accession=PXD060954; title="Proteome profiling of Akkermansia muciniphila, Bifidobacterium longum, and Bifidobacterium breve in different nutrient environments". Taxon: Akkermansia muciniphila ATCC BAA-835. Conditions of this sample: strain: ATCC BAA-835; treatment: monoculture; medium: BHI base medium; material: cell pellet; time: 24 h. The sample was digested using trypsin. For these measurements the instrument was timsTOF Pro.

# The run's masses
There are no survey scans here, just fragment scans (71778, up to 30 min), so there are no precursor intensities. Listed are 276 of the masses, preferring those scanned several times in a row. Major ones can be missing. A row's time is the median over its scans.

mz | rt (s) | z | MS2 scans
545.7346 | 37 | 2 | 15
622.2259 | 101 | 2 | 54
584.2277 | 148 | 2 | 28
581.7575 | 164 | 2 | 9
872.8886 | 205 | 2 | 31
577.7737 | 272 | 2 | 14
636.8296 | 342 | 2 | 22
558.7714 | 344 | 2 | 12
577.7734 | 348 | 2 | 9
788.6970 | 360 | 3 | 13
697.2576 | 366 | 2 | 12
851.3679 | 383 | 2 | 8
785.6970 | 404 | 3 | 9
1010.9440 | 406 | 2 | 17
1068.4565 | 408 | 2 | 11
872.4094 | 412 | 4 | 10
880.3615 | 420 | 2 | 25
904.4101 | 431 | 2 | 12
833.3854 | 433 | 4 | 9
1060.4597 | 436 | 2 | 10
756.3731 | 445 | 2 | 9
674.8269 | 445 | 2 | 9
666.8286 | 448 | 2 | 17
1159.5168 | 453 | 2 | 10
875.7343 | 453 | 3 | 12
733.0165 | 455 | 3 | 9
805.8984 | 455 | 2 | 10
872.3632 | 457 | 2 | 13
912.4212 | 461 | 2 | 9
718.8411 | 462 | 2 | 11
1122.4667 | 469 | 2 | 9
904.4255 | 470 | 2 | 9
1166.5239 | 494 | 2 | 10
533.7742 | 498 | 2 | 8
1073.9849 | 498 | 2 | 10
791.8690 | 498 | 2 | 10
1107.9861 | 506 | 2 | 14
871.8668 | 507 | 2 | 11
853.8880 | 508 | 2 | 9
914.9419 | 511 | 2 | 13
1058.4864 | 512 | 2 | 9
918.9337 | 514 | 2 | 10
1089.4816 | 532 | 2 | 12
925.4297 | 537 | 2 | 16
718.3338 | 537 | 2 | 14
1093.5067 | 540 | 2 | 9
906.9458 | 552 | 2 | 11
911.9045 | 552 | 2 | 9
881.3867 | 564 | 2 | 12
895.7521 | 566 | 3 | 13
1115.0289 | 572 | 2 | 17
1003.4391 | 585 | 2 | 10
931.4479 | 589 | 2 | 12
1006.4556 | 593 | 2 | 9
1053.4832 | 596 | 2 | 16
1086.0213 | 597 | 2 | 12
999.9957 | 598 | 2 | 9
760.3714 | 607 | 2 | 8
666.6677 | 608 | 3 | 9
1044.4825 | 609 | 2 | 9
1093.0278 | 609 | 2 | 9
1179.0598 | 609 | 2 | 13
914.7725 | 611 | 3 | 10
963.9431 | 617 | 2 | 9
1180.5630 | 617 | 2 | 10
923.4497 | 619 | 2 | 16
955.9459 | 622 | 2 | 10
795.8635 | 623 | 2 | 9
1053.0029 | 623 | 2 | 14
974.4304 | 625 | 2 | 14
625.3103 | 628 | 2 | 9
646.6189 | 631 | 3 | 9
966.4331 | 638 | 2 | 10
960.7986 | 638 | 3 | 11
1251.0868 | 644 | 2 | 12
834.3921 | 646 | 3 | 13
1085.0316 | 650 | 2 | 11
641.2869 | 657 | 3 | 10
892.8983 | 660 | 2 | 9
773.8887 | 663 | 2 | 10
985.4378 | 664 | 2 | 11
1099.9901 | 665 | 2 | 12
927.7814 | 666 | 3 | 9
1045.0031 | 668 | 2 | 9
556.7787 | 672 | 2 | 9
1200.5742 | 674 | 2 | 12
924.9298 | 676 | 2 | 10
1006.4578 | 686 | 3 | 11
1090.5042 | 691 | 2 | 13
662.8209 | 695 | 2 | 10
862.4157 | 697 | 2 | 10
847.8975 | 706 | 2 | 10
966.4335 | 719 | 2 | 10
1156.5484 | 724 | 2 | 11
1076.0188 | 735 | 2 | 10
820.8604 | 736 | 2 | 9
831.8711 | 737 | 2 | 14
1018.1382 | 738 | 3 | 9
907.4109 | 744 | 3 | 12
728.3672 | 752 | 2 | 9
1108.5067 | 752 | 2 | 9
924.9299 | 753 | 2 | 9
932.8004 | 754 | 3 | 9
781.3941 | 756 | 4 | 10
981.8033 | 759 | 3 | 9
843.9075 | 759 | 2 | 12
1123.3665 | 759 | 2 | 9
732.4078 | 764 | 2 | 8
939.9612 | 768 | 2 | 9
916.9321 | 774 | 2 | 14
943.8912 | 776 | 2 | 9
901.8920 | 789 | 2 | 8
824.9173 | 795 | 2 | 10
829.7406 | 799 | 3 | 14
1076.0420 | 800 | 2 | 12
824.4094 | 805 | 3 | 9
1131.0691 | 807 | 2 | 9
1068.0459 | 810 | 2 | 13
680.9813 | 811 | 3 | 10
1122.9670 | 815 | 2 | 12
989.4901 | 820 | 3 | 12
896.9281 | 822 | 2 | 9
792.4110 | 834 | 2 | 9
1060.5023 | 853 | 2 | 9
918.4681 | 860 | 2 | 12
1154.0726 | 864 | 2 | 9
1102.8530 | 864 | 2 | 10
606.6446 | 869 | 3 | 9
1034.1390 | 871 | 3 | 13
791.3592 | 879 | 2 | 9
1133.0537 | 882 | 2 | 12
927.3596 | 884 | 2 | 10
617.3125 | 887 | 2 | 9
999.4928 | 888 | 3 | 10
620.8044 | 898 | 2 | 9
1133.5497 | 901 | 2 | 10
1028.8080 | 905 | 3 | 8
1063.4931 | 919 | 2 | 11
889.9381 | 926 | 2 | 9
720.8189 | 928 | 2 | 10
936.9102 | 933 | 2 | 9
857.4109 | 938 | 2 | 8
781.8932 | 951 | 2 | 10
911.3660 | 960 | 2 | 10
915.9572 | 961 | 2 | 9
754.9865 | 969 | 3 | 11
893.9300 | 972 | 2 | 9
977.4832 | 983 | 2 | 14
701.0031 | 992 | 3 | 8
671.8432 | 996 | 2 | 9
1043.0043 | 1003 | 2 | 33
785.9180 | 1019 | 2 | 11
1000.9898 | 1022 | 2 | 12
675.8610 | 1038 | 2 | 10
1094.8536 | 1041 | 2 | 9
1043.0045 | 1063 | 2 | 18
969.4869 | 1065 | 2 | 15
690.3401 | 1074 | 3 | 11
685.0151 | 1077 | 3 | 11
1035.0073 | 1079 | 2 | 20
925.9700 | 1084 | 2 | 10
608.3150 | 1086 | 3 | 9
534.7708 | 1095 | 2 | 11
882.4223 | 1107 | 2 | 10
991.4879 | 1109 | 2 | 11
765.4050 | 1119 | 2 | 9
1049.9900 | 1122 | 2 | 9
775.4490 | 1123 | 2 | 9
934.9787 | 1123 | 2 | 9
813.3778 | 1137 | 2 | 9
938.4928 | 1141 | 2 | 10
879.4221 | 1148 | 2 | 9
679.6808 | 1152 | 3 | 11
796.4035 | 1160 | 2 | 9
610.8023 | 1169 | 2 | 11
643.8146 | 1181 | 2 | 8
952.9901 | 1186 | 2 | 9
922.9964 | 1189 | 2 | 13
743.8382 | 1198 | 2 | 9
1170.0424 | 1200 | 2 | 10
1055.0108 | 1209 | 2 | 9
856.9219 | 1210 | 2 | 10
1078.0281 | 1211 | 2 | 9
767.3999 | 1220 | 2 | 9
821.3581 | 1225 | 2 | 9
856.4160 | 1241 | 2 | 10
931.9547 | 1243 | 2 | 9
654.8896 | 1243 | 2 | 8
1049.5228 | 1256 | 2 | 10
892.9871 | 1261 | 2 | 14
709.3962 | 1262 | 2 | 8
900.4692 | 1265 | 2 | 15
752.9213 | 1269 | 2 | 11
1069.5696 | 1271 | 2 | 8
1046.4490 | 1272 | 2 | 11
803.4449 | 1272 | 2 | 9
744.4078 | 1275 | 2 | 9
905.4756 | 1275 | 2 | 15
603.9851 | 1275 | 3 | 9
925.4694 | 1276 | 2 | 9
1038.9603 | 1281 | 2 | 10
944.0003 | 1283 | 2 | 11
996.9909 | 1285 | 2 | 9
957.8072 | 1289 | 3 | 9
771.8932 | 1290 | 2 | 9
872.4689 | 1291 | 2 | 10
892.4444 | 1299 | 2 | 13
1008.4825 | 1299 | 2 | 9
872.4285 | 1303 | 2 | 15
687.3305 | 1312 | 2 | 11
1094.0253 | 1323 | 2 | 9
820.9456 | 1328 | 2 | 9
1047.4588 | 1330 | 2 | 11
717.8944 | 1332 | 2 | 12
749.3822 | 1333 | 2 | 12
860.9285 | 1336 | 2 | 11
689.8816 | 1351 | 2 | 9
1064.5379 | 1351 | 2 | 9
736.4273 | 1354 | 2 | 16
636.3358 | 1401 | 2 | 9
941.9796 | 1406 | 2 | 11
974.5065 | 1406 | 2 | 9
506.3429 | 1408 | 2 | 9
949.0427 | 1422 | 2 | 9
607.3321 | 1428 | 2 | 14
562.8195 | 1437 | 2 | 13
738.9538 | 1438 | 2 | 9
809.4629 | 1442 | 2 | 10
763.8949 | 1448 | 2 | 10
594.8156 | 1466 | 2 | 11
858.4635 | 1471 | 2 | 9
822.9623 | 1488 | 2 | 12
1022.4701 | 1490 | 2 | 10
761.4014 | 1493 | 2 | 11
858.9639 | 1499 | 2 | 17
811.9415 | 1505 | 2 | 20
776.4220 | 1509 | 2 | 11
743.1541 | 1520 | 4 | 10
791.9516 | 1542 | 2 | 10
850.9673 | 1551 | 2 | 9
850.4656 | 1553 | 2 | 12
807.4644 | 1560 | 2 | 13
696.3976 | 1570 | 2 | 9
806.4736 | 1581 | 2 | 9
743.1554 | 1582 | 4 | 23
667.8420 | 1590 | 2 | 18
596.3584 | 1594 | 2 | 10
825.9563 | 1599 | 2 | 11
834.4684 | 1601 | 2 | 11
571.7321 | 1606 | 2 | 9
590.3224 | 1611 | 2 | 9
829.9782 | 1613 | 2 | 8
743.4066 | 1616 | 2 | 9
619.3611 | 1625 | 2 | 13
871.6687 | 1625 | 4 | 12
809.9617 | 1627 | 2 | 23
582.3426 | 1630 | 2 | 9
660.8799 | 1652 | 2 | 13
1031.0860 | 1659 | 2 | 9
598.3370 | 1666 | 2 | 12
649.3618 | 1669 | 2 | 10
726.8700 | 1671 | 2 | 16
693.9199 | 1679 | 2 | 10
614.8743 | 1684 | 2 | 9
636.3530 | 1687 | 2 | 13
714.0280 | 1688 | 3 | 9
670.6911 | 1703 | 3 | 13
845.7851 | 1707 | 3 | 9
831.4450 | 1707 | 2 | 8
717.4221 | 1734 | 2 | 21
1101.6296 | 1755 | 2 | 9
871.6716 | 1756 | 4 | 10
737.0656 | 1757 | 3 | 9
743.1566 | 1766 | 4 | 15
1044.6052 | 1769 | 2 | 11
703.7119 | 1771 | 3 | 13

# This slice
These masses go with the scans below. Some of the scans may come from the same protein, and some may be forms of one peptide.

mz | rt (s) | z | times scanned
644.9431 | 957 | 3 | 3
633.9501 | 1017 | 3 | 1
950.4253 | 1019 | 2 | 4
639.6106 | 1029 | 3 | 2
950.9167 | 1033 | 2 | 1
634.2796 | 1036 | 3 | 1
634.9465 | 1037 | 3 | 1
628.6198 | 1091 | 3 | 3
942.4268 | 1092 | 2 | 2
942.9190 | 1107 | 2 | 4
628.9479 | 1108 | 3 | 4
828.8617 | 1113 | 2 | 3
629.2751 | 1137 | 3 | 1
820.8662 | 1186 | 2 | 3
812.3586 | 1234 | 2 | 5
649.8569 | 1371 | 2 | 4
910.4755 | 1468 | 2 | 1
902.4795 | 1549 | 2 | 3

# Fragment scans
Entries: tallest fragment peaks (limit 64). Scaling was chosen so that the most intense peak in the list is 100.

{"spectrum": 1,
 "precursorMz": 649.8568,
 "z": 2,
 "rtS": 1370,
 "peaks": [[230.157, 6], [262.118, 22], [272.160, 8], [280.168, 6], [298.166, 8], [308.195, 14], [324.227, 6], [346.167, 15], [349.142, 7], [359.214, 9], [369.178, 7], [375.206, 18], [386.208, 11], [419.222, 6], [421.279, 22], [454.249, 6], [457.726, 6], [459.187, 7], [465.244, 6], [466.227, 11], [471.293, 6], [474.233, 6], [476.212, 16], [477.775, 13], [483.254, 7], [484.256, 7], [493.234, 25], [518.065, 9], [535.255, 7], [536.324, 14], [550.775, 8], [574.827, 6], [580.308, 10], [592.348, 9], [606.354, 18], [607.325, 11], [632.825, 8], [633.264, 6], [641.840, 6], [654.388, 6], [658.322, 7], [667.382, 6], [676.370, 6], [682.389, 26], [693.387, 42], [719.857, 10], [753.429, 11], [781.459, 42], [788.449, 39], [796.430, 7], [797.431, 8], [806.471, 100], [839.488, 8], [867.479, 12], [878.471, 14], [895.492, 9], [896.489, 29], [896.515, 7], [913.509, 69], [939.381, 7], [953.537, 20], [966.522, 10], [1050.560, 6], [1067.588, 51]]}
Proposed sequence: TVANPPLIFNVN
Est. probability: 99%
Peaks accounted for:
- internal FN, 262.118
- b3, 272.160
- internal PPL, 308.195
- internal PLI, 324.227
- y3, 346.167
- b4-17, 369.178
- b4, 386.208
- internal PPLI, 421.279
- b5-18, 465.244
- b5-17, 466.227
- internal PLIF, 471.293
- y4-17, 476.212
- b5, 483.254
- y4, 493.234
- b6, 580.308
- b7-17, 676.370
- internal PPLIFN, 682.389
- b7, 693.387
- b8-18, 788.449
- b8, 806.471
- y8-17, 896.489
- y8, 913.509
- b9, 953.537
- b10-17, 1050.560
- b10, 1067.588

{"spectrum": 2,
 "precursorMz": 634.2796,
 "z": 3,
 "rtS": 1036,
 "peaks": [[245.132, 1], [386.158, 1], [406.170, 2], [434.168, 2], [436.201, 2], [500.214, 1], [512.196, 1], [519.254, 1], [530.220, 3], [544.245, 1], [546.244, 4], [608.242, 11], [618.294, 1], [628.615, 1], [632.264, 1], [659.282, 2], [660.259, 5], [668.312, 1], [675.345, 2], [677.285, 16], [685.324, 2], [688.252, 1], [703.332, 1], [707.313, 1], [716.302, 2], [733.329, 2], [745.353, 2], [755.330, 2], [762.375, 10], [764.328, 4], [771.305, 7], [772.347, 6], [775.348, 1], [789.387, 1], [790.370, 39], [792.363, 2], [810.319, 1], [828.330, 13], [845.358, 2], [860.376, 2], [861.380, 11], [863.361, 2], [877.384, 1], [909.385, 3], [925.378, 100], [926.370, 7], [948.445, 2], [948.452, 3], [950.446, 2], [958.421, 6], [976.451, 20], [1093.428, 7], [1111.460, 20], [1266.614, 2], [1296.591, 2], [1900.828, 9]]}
Proposed sequence: DKDGNFIWPGYGDNM(ox)R
Est. probability: 99%
Peaks accounted for:
- y6^2, 386.158
- internal DGNF, 434.168
- y3, 436.201
- b5, 530.220
- y5-64, 544.245
- y5, 608.242
- parent-17^3, 628.615
- b6-18, 659.282
- b6-17, 660.259
- b6, 677.285
- y6-64, 707.313
- b13^2, 733.329
- a7, 762.375
- y7-64, 764.328
- y6, 771.305
- b7, 790.370
- y7-18, 810.319
- y7, 828.330
- y8-64, 861.380
- y8, 925.378
- a8, 948.452
- b8, 976.451
- y9, 1111.460
- parent, 1900.828

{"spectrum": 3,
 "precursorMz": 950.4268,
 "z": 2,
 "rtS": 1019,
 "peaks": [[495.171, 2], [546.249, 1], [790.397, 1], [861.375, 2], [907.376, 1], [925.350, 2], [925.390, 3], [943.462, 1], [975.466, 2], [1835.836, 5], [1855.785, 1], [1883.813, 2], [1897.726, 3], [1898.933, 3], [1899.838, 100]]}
Proposed sequence: DKNGNFIWPGYGDNM(ox)R
Est. probability: 60%
Peaks accounted for:
- y8-18, 907.376
- y8, 925.390
- b8, 975.466
- parent, 1899.838

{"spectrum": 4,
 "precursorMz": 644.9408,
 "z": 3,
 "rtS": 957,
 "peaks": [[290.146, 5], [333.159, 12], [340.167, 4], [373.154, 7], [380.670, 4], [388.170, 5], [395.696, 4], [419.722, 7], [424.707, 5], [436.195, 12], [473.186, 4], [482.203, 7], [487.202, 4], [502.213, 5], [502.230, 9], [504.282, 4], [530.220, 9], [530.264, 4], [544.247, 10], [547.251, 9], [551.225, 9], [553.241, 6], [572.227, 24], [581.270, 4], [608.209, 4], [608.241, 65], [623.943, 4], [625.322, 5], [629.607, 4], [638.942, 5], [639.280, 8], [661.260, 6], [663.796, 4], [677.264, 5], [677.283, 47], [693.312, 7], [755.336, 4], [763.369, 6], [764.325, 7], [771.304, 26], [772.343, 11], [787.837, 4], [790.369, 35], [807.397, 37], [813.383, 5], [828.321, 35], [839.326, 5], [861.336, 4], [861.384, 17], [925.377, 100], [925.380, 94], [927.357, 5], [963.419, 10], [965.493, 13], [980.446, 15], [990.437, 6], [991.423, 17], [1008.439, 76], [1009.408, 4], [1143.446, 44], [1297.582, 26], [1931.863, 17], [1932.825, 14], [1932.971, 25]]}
Against scan 2, this peptide measures about 31.98 Da heavier. The peaks in common include that scan's b5, b6, b7, y3, y5, y6, y7 and y8. Shifted by that mass: that scan's b8 to 1008.439, y9 to 1143.446.
Proposed sequence: DKDGNFIW(diox)PGYGDNM(ox)R
Est. probability: 90%
Peaks accounted for:
- y3, 436.195
- b5, 530.220
- b9-18^2, 544.247
- y4, 551.225
- b9^2, 553.241
- y9^2, 572.227
- y5, 608.241
- parent-18^3, 638.942
- parent-18^3 iso1, 639.280
- b6, 677.283
- y7-64, 764.325
- y6, 771.304
- y13^2, 787.837
- b7, 790.369
- y7, 828.321
- y8-64, 861.384
- y8, 925.380
- a8, 980.446
- b8-18, 990.437
- b8-17, 991.423
- b8, 1008.439
- y9, 1143.446

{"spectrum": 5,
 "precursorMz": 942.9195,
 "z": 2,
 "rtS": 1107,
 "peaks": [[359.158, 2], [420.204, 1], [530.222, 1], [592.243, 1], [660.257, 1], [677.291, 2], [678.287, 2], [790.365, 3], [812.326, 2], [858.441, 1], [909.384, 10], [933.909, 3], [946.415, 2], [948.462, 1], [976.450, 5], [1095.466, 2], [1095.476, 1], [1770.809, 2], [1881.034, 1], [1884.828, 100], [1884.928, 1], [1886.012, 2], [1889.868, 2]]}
Compared with scan 2, the neutral mass is about 15.99 Da lighter. Recurring here: that scan's b5, b6, b7 and b8. Moved by the same mass: scan 2's y3 to 420.204, y5 to 592.243, y7 to 812.326, y8 to 909.384, y9 to 1095.466.
Proposed sequence: DKDGNFIWPGYGDNMR
Est. probability: 99%
Peaks accounted for:
- b3, 359.158
- y3, 420.204
- b5, 530.222
- y5, 592.243
- b6-17, 660.257
- b6, 677.291
- b7, 790.365
- y7, 812.326
- y8, 909.384
- parent-18^2, 933.909
- a8, 948.462
- b8, 976.450
- y9, 1095.466
- parent, 1884.828

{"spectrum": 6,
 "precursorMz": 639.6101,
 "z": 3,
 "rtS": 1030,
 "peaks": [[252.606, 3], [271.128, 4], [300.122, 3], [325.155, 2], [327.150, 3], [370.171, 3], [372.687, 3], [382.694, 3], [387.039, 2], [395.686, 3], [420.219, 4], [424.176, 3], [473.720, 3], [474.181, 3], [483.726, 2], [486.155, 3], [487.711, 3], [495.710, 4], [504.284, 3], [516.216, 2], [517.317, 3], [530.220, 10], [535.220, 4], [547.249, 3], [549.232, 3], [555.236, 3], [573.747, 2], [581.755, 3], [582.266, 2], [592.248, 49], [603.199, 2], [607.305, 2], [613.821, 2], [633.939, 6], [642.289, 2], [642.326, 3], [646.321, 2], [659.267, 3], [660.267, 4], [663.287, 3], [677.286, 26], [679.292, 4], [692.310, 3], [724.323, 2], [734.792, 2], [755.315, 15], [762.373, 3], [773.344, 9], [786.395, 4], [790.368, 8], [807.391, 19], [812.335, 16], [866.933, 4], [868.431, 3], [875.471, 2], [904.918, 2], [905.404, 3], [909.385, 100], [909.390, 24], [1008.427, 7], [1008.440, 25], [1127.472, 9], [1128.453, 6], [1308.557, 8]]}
Relative to scan 4, the neutral mass is about 15.99 Da lighter. Shared peaks include that scan's b5, b6, b7 and b8. Moved by the same mass: that scan's y4 to 535.220, y5 to 592.248, y6 to 755.315, y7 to 812.335, y8 to 909.390.
Proposed sequence: DKDGNFIW(diox)PGYGDNMR
Est. probability: 90%
Peaks accounted for:
- b7^2, 395.686
- b8-18^2, 495.710
- b5, 530.220
- y4, 535.220
- y9-18^2, 555.236
- b10^2, 581.755
- y5, 592.248
- parent-17^3, 633.939
- b6-18, 659.267
- b6-17, 660.267
- b11^2, 663.287
- b6, 677.286
- y6, 755.315
- a7, 762.373
- b7-17, 773.344
- b7, 790.368
- y7, 812.335
- y8, 909.390
- b8, 1008.440
- y9, 1127.472
- b11-17, 1308.557

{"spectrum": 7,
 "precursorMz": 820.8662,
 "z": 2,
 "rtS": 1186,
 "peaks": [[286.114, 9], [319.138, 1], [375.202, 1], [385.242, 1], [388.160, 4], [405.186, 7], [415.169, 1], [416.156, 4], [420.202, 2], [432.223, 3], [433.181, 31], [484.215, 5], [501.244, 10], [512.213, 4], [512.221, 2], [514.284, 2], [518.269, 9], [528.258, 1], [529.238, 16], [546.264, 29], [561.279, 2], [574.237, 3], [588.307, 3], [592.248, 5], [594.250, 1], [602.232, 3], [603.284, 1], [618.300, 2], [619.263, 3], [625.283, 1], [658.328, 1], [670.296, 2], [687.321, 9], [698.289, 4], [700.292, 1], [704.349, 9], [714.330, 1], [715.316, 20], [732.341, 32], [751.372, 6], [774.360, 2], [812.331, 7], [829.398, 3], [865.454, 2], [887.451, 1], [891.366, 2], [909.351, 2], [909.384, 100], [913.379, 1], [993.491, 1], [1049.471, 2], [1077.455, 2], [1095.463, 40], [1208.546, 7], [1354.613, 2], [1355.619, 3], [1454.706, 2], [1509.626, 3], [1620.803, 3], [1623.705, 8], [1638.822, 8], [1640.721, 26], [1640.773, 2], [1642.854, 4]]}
Proposed sequence: NGNFIWPGYGDNMR
Est. probability: 99%
Peaks accounted for:
- b3, 286.114
- internal GNF, 319.138
- internal NFI, 375.202
- a4, 405.186
- b4-18, 415.169
- b4-17, 416.156
- y3, 420.202
- internal GNFI, 432.223
- b4, 433.181
- a5, 518.269
- b5-18, 528.258
- b5-17, 529.238
- b5, 546.264
- internal NFIW, 561.279
- y5-18, 574.237
- y5, 592.248
- a6, 704.349
- b6-18, 714.330
- b6-17, 715.316
- b6, 732.341
- y7, 812.331
- b7, 829.398
- y8-18, 891.366
- y8, 909.384
- b9, 1049.471
- y9-18, 1077.455
- y9, 1095.463
- y10, 1208.546
- y11, 1355.619
- parent, 1640.721
Probably co-isolated: IAVTEMELYNEVAR, charge 2, m/z 819.41; its peaks: b4 385.242, b5 514.284, y5 588.307, y6 751.372, b8 887.451, y8 993.491

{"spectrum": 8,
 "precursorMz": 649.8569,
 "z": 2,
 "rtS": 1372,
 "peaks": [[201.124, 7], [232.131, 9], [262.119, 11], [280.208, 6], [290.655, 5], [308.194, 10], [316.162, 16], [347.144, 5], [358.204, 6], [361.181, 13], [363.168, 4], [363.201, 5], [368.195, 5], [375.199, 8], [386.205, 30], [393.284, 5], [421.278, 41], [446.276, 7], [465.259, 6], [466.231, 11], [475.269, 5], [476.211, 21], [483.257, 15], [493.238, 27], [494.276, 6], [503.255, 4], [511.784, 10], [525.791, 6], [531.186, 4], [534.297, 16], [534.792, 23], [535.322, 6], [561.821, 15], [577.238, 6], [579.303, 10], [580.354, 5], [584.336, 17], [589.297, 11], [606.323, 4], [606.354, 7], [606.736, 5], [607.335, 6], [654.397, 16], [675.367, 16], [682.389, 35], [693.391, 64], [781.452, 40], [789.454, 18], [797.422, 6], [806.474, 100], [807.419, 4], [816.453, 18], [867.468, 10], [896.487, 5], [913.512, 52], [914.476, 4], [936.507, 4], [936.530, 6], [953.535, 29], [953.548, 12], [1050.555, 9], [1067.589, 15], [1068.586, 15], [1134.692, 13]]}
Same precursor as scan 1 and at about the same time. The peaks in common include that scan's b4, b5, b7, b8, b9, b10, y4 and y8.
Proposed sequence: TVANPPLIFNVN
Est. probability: 99%
Peaks accounted for:
- b2, 201.124
- y2, 232.131
- internal FN, 262.119
- internal PPL, 308.194
- b4-18, 368.195
- b4, 386.205
- internal PPLI, 421.278
- b5-17, 466.231
- y4-17, 476.211
- b5, 483.257
- y4, 493.238
- y5-17, 589.297
- y5, 606.323
- internal PPLIFN, 682.389
- b7, 693.391
- b8-17, 789.454
- b8, 806.474
- y7, 816.453
- y8-17, 896.487
- y8, 913.512
- b9-17, 936.530
- b9, 953.548
- b10-17, 1050.555
- b10, 1067.589
- b10 iso1, 1068.586

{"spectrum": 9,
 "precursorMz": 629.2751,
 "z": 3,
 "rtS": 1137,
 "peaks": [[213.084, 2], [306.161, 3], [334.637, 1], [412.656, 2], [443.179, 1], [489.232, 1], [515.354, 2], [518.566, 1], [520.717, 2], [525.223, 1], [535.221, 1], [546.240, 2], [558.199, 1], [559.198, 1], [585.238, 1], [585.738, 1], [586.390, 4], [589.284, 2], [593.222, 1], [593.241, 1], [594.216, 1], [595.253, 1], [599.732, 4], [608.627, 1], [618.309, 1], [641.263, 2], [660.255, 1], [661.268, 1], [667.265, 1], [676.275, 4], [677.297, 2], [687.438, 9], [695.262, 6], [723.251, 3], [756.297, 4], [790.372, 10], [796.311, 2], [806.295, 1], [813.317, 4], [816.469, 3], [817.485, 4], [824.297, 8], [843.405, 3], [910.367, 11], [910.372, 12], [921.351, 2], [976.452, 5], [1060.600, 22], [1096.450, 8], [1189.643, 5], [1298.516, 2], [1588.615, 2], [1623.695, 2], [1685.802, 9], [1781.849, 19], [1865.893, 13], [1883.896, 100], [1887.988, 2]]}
Compared with scan 5, the neutral mass is about 0.98 Da heavier. The peaks in common include that scan's b7 and b8. Moved by the same mass: that scan's y7 to 813.317, y8 to 910.372, y9 to 1096.450.
Proposed sequence: DKDGNFIWPGYGDN(deam)MR
Est. probability: 80%
Peaks accounted for:
- y2, 306.161
- y6, 756.297
- b7, 790.372
- y7, 813.317
- y8, 910.372
- b8, 976.452
- y9, 1096.450

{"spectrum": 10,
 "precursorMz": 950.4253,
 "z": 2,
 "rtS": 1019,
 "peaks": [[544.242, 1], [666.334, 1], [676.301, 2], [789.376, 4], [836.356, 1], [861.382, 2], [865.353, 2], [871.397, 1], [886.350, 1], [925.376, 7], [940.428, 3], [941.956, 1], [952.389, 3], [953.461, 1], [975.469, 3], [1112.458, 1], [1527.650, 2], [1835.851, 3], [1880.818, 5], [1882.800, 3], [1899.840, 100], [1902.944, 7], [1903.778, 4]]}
Proposed sequence: DKNGNFIWPGYGDNM(ox)R
Est. probability: 60%
Peaks accounted for:
- b6, 676.301
- b7, 789.376
- y8-64, 861.382
- y8, 925.376
- b8, 975.469
- parent, 1899.840

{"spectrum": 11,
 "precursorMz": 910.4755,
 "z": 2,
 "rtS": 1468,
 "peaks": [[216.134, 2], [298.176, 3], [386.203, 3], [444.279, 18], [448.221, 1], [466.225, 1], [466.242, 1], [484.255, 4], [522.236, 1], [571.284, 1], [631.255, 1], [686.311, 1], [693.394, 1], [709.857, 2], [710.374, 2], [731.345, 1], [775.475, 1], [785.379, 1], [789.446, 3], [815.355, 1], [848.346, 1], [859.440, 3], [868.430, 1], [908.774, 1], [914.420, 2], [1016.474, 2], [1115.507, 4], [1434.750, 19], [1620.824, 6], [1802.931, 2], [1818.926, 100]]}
Proposed sequence: TVANPPLIFNVNW(diox)FR
Est. probability: 35%
Peaks accounted for:
- b4, 386.203
- b5-17, 466.225
- b7, 693.394
- b8-17, 789.446
- y11, 1434.750

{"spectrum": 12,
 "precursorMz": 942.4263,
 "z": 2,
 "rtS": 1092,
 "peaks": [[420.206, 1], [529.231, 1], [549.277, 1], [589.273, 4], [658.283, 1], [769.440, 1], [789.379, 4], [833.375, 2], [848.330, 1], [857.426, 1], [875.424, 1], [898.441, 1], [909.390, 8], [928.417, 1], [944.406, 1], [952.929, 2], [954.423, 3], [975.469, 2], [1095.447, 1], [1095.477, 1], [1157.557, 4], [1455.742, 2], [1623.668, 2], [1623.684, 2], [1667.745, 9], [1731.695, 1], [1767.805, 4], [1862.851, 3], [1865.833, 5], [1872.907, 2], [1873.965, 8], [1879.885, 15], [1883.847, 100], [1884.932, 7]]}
Compared with scan 7, this peptide measures about 243.12 Da heavier. Shared peaks include that scan's y3, y8 and y9. Shifted by that mass: scan 7's b3 to 529.231 (b5 here), b5 to 789.379 (b7 here), b6 to 975.469 (b8 here).
Proposed sequence: DKNGNFIWPGYGDNMR
Est. probability: 90%
Peaks accounted for:
- y3, 420.206
- b5, 529.231
- b6-18, 658.283
- b7, 789.379
- y8, 909.390
- b8, 975.469
- y9, 1095.477
- y14-17, 1623.684
- parent, 1883.847

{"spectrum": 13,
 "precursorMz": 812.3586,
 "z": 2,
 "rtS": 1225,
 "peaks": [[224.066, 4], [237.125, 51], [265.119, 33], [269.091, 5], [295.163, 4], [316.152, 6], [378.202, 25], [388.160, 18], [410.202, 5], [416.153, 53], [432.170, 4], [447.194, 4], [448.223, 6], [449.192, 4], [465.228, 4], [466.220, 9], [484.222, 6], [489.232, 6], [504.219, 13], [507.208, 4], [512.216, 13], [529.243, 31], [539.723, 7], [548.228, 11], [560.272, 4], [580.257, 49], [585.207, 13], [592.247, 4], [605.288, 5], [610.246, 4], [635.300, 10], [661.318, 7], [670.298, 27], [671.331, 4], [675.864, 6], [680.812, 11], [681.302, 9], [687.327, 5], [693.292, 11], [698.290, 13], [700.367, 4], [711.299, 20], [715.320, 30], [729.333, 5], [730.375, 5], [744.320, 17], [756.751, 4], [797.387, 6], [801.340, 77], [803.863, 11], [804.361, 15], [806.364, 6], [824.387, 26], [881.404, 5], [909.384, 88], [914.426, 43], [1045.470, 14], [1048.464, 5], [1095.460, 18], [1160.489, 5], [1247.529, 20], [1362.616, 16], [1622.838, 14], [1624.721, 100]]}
Proposed sequence: N(-nh3)GNFIWPGYGDNMR
Est. probability: 20%
Other possibilities: NGN(-nh3)FIWPGYGDNMR, 20%
The fragments leave the site open.
Peaks accounted for (best match):
- b3, 269.091
- a4, 388.160
- b4, 416.153
- internal WPGY, 504.219
- b5-17, 512.216
- b5, 529.243
- y9-17^2, 539.723
- y9^2, 548.228
- y5, 592.247
- b6-17, 698.290
- b6, 715.320
- y8, 909.384
- y9, 1095.460

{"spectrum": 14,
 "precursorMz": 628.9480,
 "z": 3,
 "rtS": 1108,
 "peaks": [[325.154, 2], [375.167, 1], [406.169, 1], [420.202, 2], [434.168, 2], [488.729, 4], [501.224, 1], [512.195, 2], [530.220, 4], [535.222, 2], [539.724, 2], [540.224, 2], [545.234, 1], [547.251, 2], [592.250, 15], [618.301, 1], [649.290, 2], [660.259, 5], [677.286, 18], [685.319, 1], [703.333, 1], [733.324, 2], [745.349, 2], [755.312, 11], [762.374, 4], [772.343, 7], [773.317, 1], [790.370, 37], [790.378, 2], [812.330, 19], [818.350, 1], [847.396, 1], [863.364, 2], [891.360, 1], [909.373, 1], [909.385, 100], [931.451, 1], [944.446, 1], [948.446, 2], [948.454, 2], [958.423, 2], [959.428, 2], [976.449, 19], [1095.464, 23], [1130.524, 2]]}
The same neutral mass as scan 5, in a different charge state and at about the same time. The peaks in common include scan 5's b6, b7, b8, y3, y5, y7, y8 and y9.
Proposed sequence: DKDGNFIWPGYGDNMR
Est. probability: 99%
Peaks accounted for:
- internal PGYG, 375.167
- y3, 420.202
- internal DGNF, 434.168
- b8^2, 488.729
- b5, 530.220
- y9-17^2, 539.724
- y9-17^2 iso1, 540.224
- y5, 592.250
- a6, 649.290
- b6-17, 660.259
- b6, 677.286
- b13^2, 733.324
- y6, 755.312
- a7, 762.374
- b7, 790.370
- y7, 812.330
- y8, 909.385
- a8, 948.454
- b8-17, 959.428
- b8, 976.449
- y9, 1095.464
- b10, 1130.524

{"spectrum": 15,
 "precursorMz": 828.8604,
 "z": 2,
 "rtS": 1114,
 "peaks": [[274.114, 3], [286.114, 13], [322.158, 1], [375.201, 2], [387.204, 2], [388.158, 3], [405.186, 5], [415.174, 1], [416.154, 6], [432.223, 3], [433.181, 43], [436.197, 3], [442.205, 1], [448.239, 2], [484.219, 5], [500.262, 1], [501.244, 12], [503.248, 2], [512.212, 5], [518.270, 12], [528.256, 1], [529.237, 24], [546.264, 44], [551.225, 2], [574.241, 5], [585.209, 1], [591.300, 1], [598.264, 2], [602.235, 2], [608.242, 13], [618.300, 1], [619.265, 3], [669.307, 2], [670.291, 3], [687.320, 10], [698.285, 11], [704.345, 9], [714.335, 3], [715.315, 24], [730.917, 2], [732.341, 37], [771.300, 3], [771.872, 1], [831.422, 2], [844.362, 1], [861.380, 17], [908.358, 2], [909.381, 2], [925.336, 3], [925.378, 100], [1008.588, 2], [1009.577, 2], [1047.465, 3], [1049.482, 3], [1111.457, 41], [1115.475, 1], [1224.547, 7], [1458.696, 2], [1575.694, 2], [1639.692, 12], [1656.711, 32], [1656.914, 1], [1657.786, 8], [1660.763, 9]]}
Against scan 7, the neutral mass is about 15.99 Da heavier. The peaks in common include scan 7's b3, b4, b5, b6 and b9. Shifted by that mass: that scan's y3 to 436.197, y5 to 608.242, y8 to 925.378, y9 to 1111.457, y10 to 1224.547.
Proposed sequence: NGNFIWPGYGDNM(ox)R
Est. probability: 99%
Peaks accounted for:
- b3, 286.114
- y2, 322.158
- internal NFI, 375.201
- a4, 405.186
- b4-18, 415.174
- b4-17, 416.154
- internal GNFI, 432.223
- b4, 433.181
- y3, 436.197
- a5, 518.270
- b5-18, 528.256
- b5-17, 529.237
- b5, 546.264
- y4, 551.225
- y5, 608.242
- a6, 704.345
- b6-18, 714.335
- b6-17, 715.315
- b6, 732.341
- y6, 771.300
- y8-64, 861.380
- y8-17, 908.358
- y8, 925.378
- y9-64, 1047.465
- b9, 1049.482
- y9, 1111.457
- y10, 1224.547
- parent, 1656.711

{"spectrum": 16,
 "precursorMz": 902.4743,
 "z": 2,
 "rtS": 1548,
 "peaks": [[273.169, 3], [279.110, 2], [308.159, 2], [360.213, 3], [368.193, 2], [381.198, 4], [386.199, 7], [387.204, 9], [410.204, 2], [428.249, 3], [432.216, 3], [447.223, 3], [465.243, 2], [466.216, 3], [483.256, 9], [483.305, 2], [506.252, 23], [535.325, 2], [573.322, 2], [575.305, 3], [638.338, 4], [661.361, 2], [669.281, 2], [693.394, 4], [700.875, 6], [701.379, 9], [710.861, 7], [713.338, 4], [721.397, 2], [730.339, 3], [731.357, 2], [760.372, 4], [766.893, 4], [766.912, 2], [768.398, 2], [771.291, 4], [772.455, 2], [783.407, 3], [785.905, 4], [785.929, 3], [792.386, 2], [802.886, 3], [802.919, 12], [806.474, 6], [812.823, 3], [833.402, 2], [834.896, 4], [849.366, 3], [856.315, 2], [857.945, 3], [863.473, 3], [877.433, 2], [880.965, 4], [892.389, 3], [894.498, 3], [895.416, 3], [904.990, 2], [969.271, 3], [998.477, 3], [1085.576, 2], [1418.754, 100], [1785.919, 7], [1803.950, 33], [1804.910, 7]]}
Proposed sequence: TVANPPLIFNVNW(ox)FR
Est. probability: 35%
Peaks accounted for:
- b4-18, 368.193
- b4, 386.199
- b5-18, 465.243
- b5, 483.256
- y3-18, 506.252
- y10^2, 661.361
- b7, 693.394
- y11-17^2, 701.379
- y12^2, 766.912
- b8, 806.474
- y7, 998.477
- y11, 1418.754
- parent, 1803.950

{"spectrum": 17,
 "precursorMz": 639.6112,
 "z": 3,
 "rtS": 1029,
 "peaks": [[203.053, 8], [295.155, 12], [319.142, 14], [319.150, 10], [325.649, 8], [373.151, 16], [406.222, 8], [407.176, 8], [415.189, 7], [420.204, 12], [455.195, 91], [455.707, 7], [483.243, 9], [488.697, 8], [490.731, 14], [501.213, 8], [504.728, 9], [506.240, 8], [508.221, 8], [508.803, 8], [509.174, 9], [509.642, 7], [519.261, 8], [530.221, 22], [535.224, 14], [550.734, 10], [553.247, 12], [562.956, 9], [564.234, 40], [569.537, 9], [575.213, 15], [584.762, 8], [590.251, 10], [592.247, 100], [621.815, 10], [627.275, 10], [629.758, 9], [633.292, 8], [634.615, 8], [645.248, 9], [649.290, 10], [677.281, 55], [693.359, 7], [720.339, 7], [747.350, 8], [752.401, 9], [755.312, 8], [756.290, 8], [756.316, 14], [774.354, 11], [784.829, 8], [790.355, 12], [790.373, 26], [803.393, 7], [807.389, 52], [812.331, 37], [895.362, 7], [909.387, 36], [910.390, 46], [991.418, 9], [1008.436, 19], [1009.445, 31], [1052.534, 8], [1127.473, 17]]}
Same precursor as scan 6 and at about the same time. Recurring here: scan 6's b7, b8, y4, y5, y6, y7, y8 and y9.
Proposed sequence: DKDGNFIW(diox)PGYGDNMR
Est. probability: 90%
Peaks accounted for:
- internal GNF, 319.142
- internal W(diox)PG, 373.151
- internal KDGN, 415.189
- y3, 420.204
- y8^2, 455.195
- b8^2, 504.728
- b5, 530.221
- y4, 535.224
- b9^2, 553.247
- y9^2, 564.234
- y5-17, 575.213
- y5, 592.247
- a6, 649.290
- b6, 677.281
- y6, 755.312
- b7, 790.373
- y7, 812.331
- y8, 909.387
- b8-17, 991.418
- b8, 1008.436
- y9, 1127.473

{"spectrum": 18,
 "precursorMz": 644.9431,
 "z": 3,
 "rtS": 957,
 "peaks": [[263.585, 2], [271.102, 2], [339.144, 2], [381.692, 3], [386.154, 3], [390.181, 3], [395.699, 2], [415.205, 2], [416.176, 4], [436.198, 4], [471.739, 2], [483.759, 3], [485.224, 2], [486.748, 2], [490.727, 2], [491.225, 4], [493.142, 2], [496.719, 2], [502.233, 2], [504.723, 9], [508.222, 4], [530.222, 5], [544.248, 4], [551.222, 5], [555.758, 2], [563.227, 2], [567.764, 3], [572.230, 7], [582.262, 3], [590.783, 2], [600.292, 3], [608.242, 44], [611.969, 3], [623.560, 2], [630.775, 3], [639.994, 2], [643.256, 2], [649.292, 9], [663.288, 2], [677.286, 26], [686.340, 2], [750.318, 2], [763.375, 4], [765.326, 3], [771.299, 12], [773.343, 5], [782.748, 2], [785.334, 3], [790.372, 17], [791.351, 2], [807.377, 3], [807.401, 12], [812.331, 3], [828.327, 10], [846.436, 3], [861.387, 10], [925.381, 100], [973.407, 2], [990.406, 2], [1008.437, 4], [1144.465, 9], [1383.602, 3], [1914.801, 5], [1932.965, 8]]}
The same precursor as scan 4 and at about the same time. The peaks in common include that scan's b8, y3, y4, y5, y6, y7, y8 and y9^2.
Proposed sequence: DKDGNFIW(diox)PGYGDNM(ox)R
Est. probability: 90%
Peaks accounted for:
- b6^2, 339.144
- y6^2, 386.154
- b4, 416.176
- y3, 436.198
- b8^2, 504.723
- b5, 530.222
- b9-18^2, 544.248
- y4, 551.222
- y9-18^2, 563.227
- y9^2, 572.230
- y5, 608.242
- a6, 649.292
- b11^2, 663.288
- b6, 677.286
- y12-18^2, 750.318
- y6, 771.299
- b7-17, 773.343
- b7, 790.372
- y7, 828.327
- y8-64, 861.387
- y8, 925.381
- b8, 1008.437

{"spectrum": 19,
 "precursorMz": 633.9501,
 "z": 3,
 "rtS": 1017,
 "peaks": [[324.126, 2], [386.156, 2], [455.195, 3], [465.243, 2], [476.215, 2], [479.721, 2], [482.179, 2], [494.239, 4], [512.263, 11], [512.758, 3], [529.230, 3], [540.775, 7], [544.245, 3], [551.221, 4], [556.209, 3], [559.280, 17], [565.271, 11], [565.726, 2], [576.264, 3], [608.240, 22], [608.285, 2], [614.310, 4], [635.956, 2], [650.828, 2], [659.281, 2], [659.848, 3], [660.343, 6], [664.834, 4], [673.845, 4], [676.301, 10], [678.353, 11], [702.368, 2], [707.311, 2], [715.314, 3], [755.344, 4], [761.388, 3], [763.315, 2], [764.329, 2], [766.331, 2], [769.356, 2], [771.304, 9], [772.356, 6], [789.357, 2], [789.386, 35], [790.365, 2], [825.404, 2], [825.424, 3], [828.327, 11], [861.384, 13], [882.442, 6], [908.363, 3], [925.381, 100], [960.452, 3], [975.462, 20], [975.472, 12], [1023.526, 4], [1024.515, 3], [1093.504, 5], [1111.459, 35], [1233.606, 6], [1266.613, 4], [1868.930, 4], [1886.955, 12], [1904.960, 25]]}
Compared with scan 12, this peptide measures about 15.99 Da heavier. The peaks in common include scan 12's b5, b7 and b8. Shifted by that mass: that scan's y8 to 925.381, y9 to 1111.459.
Proposed sequence: DKNGNFIWPGYGDNM(ox)R
Est. probability: 99%
Peaks accounted for:
- y6^2, 386.156
- b8-17^2, 479.721
- b5, 529.230
- y5-64, 544.245
- y4, 551.221
- b10^2, 565.271
- y5, 608.240
- b6-17, 659.281
- b6, 676.301
- y6-64, 707.311
- a7, 761.388
- y7-64, 764.329
- y6, 771.304
- b7-17, 772.356
- b7, 789.386
- y7, 828.327
- y8-64, 861.384
- y8-17, 908.363
- y8, 925.381
- b8, 975.472
- y9, 1111.459

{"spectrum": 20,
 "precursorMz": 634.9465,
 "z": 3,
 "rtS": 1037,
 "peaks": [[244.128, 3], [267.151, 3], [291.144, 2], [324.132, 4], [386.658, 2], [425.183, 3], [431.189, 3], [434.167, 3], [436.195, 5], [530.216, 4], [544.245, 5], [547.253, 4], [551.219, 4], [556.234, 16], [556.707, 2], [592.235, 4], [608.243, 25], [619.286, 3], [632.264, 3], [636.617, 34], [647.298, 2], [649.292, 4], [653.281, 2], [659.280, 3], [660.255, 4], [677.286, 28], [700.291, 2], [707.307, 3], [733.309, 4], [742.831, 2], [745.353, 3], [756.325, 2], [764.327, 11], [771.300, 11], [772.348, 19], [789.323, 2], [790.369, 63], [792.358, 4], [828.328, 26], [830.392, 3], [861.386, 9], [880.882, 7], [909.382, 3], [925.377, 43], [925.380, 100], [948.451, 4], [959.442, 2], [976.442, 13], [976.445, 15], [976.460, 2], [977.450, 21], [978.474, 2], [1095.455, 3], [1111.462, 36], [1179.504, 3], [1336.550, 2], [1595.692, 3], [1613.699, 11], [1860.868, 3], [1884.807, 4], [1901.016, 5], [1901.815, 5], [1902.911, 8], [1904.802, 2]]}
Proposed sequence: DKDGNFIWPGYGDNM(ox)R with an M+2 precursor
Est. probability: 99%
Peaks accounted for:
- b2, 244.128
- internal DGNF, 434.167
- y3, 436.195
- b5, 530.216
- y5-64, 544.245
- y4, 551.219
- y9^2, 556.234
- y5, 608.243
- b11^2, 647.298
- a6, 649.292
- b6-18, 659.280
- b6-17, 660.255
- b6, 677.286
- y6-64, 707.307
- b13^2, 733.309
- y7-64, 764.327
- y6, 771.300
- b7-18, 772.348
- b7, 790.369
- y7, 828.328
- y8-64, 861.386
- y8, 925.380
- a8, 948.451
- b8, 976.445
- b8 iso1, 977.450
- y9, 1111.462

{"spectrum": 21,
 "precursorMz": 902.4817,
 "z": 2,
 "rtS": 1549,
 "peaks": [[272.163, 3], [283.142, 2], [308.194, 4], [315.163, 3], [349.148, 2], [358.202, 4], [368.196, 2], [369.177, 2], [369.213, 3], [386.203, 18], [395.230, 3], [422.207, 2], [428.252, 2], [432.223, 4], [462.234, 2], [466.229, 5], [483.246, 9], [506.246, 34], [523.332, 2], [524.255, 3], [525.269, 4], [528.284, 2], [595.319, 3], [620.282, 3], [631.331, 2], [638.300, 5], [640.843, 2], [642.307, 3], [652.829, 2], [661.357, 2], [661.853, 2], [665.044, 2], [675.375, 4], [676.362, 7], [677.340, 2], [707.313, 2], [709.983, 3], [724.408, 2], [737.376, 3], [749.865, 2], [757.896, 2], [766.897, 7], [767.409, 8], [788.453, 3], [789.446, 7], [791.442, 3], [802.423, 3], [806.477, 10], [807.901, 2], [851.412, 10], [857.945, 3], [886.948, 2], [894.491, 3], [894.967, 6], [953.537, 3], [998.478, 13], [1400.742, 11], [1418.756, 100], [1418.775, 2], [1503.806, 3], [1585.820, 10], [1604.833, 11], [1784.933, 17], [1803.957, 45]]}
Compared with scan 8, this peptide measures about 505.25 Da heavier. Recurring here: that scan's b4, b8 and b9. Moved by the same mass: that scan's y2 to 737.376 (y5 here), y4 to 998.478 (y7 here), y8 to 1418.756 (y11 here).
Proposed sequence: TVANPPLIFNVNW(ox)FR
Est. probability: 70%
Peaks accounted for:
- b3, 272.163
- internal ANP, 283.142
- internal PPL, 308.194
- b4-18, 368.196
- b4-17, 369.177
- b4, 386.203
- b5-17, 466.229
- y3-18, 506.246
- y3, 524.255
- y4, 638.300
- y10^2, 661.357
- y10^2 iso1, 661.853
- b7-18, 675.375
- b7-17, 676.362
- y5, 737.376
- y12^2, 766.897
- b8-18, 788.453
- b8-17, 789.446
- y13^2, 802.423
- b8, 806.477
- y6, 851.412
- b9, 953.537
- y7, 998.478
- y11, 1418.756
- parent, 1803.957

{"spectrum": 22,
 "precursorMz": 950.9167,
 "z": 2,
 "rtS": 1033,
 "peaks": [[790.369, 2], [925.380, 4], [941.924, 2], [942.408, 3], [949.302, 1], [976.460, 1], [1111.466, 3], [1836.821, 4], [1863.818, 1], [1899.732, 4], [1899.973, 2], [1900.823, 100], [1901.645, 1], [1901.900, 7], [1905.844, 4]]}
The same neutral mass as scan 2, at another charge and at about the same time. Recurring here: scan 2's b7, b8, y8 and y9.
Proposed sequence: DKDGNFIWPGYGDNM(ox)R
Est. probability: 60%
Peaks accounted for:
- b7, 790.369
- y8, 925.380
- parent-18^2, 941.924
- parent-17^2, 942.408
- b8, 976.460
- y9, 1111.466
- parent, 1900.823

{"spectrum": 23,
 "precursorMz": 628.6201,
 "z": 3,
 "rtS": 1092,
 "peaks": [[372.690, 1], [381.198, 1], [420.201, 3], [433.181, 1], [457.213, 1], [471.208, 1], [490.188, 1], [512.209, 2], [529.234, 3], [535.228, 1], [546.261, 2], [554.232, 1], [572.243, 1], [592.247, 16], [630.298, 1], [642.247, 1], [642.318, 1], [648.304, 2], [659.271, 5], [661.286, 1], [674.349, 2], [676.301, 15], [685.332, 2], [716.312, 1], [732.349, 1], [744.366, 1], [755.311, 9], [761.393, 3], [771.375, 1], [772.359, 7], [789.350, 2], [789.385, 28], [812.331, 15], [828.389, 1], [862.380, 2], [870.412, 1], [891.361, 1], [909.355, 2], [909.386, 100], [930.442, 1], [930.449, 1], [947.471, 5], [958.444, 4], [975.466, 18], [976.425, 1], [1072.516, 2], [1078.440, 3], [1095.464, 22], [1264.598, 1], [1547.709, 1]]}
Same neutral mass as scan 12, at another charge and at about the same time. Shared peaks include scan 12's b5, b7, b8, y3, y8 and y9.
Proposed sequence: DKNGNFIWPGYGDNMR
Est. probability: 99%
Peaks accounted for:
- y3, 420.201
- internal NGNF, 433.181
- internal PGYGD, 490.188
- b5-17, 512.209
- b5, 529.234
- y4, 535.228
- y5, 592.247
- a6, 648.304
- b6-17, 659.271
- b6, 676.301
- y6, 755.311
- a7, 761.393
- b7-18, 771.375
- b7-17, 772.359
- b7, 789.385
- y7, 812.331
- y8, 909.386
- a8, 947.471
- b8-17, 958.444
- b8, 975.466
- b9, 1072.516
- y9-17, 1078.440
- y9, 1095.464

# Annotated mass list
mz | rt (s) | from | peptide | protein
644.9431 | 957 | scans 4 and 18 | DKDGNFIW(diox)PGYGDNM(ox)R | pckG (or a close relative)
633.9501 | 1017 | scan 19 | DKNGNFIWPGYGDNM(ox)R | pckG
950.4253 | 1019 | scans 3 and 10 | DKNGNFIWPGYGDNM(ox)R (uncertain) | pckG, if the peptide is right
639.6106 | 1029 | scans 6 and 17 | DKDGNFIW(diox)PGYGDNMR | pckG (or a close relative)
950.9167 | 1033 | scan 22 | DKDGNFIWPGYGDNM(ox)R (uncertain) | pckG (or a close relative), if the peptide is right
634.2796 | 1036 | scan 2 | DKDGNFIWPGYGDNM(ox)R | pckG (or a close relative)
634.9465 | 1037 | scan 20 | DKDGNFIWPGYGDNM(ox)R with an M+2 precursor | pckG (or a close relative)
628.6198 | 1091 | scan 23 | DKNGNFIWPGYGDNMR | pckG
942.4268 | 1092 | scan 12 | DKNGNFIWPGYGDNMR | pckG
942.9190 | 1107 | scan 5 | DKDGNFIWPGYGDNMR | pckG (or a close relative)
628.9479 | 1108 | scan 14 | DKDGNFIWPGYGDNMR | pckG (or a close relative)
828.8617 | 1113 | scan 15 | NGNFIWPGYGDNM(ox)R | pckG
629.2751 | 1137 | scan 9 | DKDGNFIWPGYGDN(deam)MR (uncertain) | pckG (or a close relative), if the peptide is right
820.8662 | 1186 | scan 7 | NGNFIWPGYGDNMR | pckG
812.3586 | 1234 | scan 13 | N(-nh3)GNFIWPGYGDNMR (only a guess) | pckG, if the peptide is right
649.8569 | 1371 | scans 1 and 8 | TVANPPLIFNVN | pckG
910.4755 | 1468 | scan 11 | TVANPPLIFNVNW(diox)FR (only a guess) | pckG, if the peptide is right
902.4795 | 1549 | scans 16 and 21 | TVANPPLIFNVNW(ox)FR (uncertain) | pckG, if the peptide is right

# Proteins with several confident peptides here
- Scans 1, 2, 4, 5, 6, 7, 8, 12, 14, 15, 17, 18, 19, 20 and 23: 4 peptides of Phosphoenolpyruvate carboxykinase [GTP] (pckG, B2URF0). These scans cover residues 491-502 and 507-522 of its 608 residues. 1 of the peptides could also come from a close relative. Scans 3, 9, 10, 11, 13, 16, 21 and 22 may belong here too.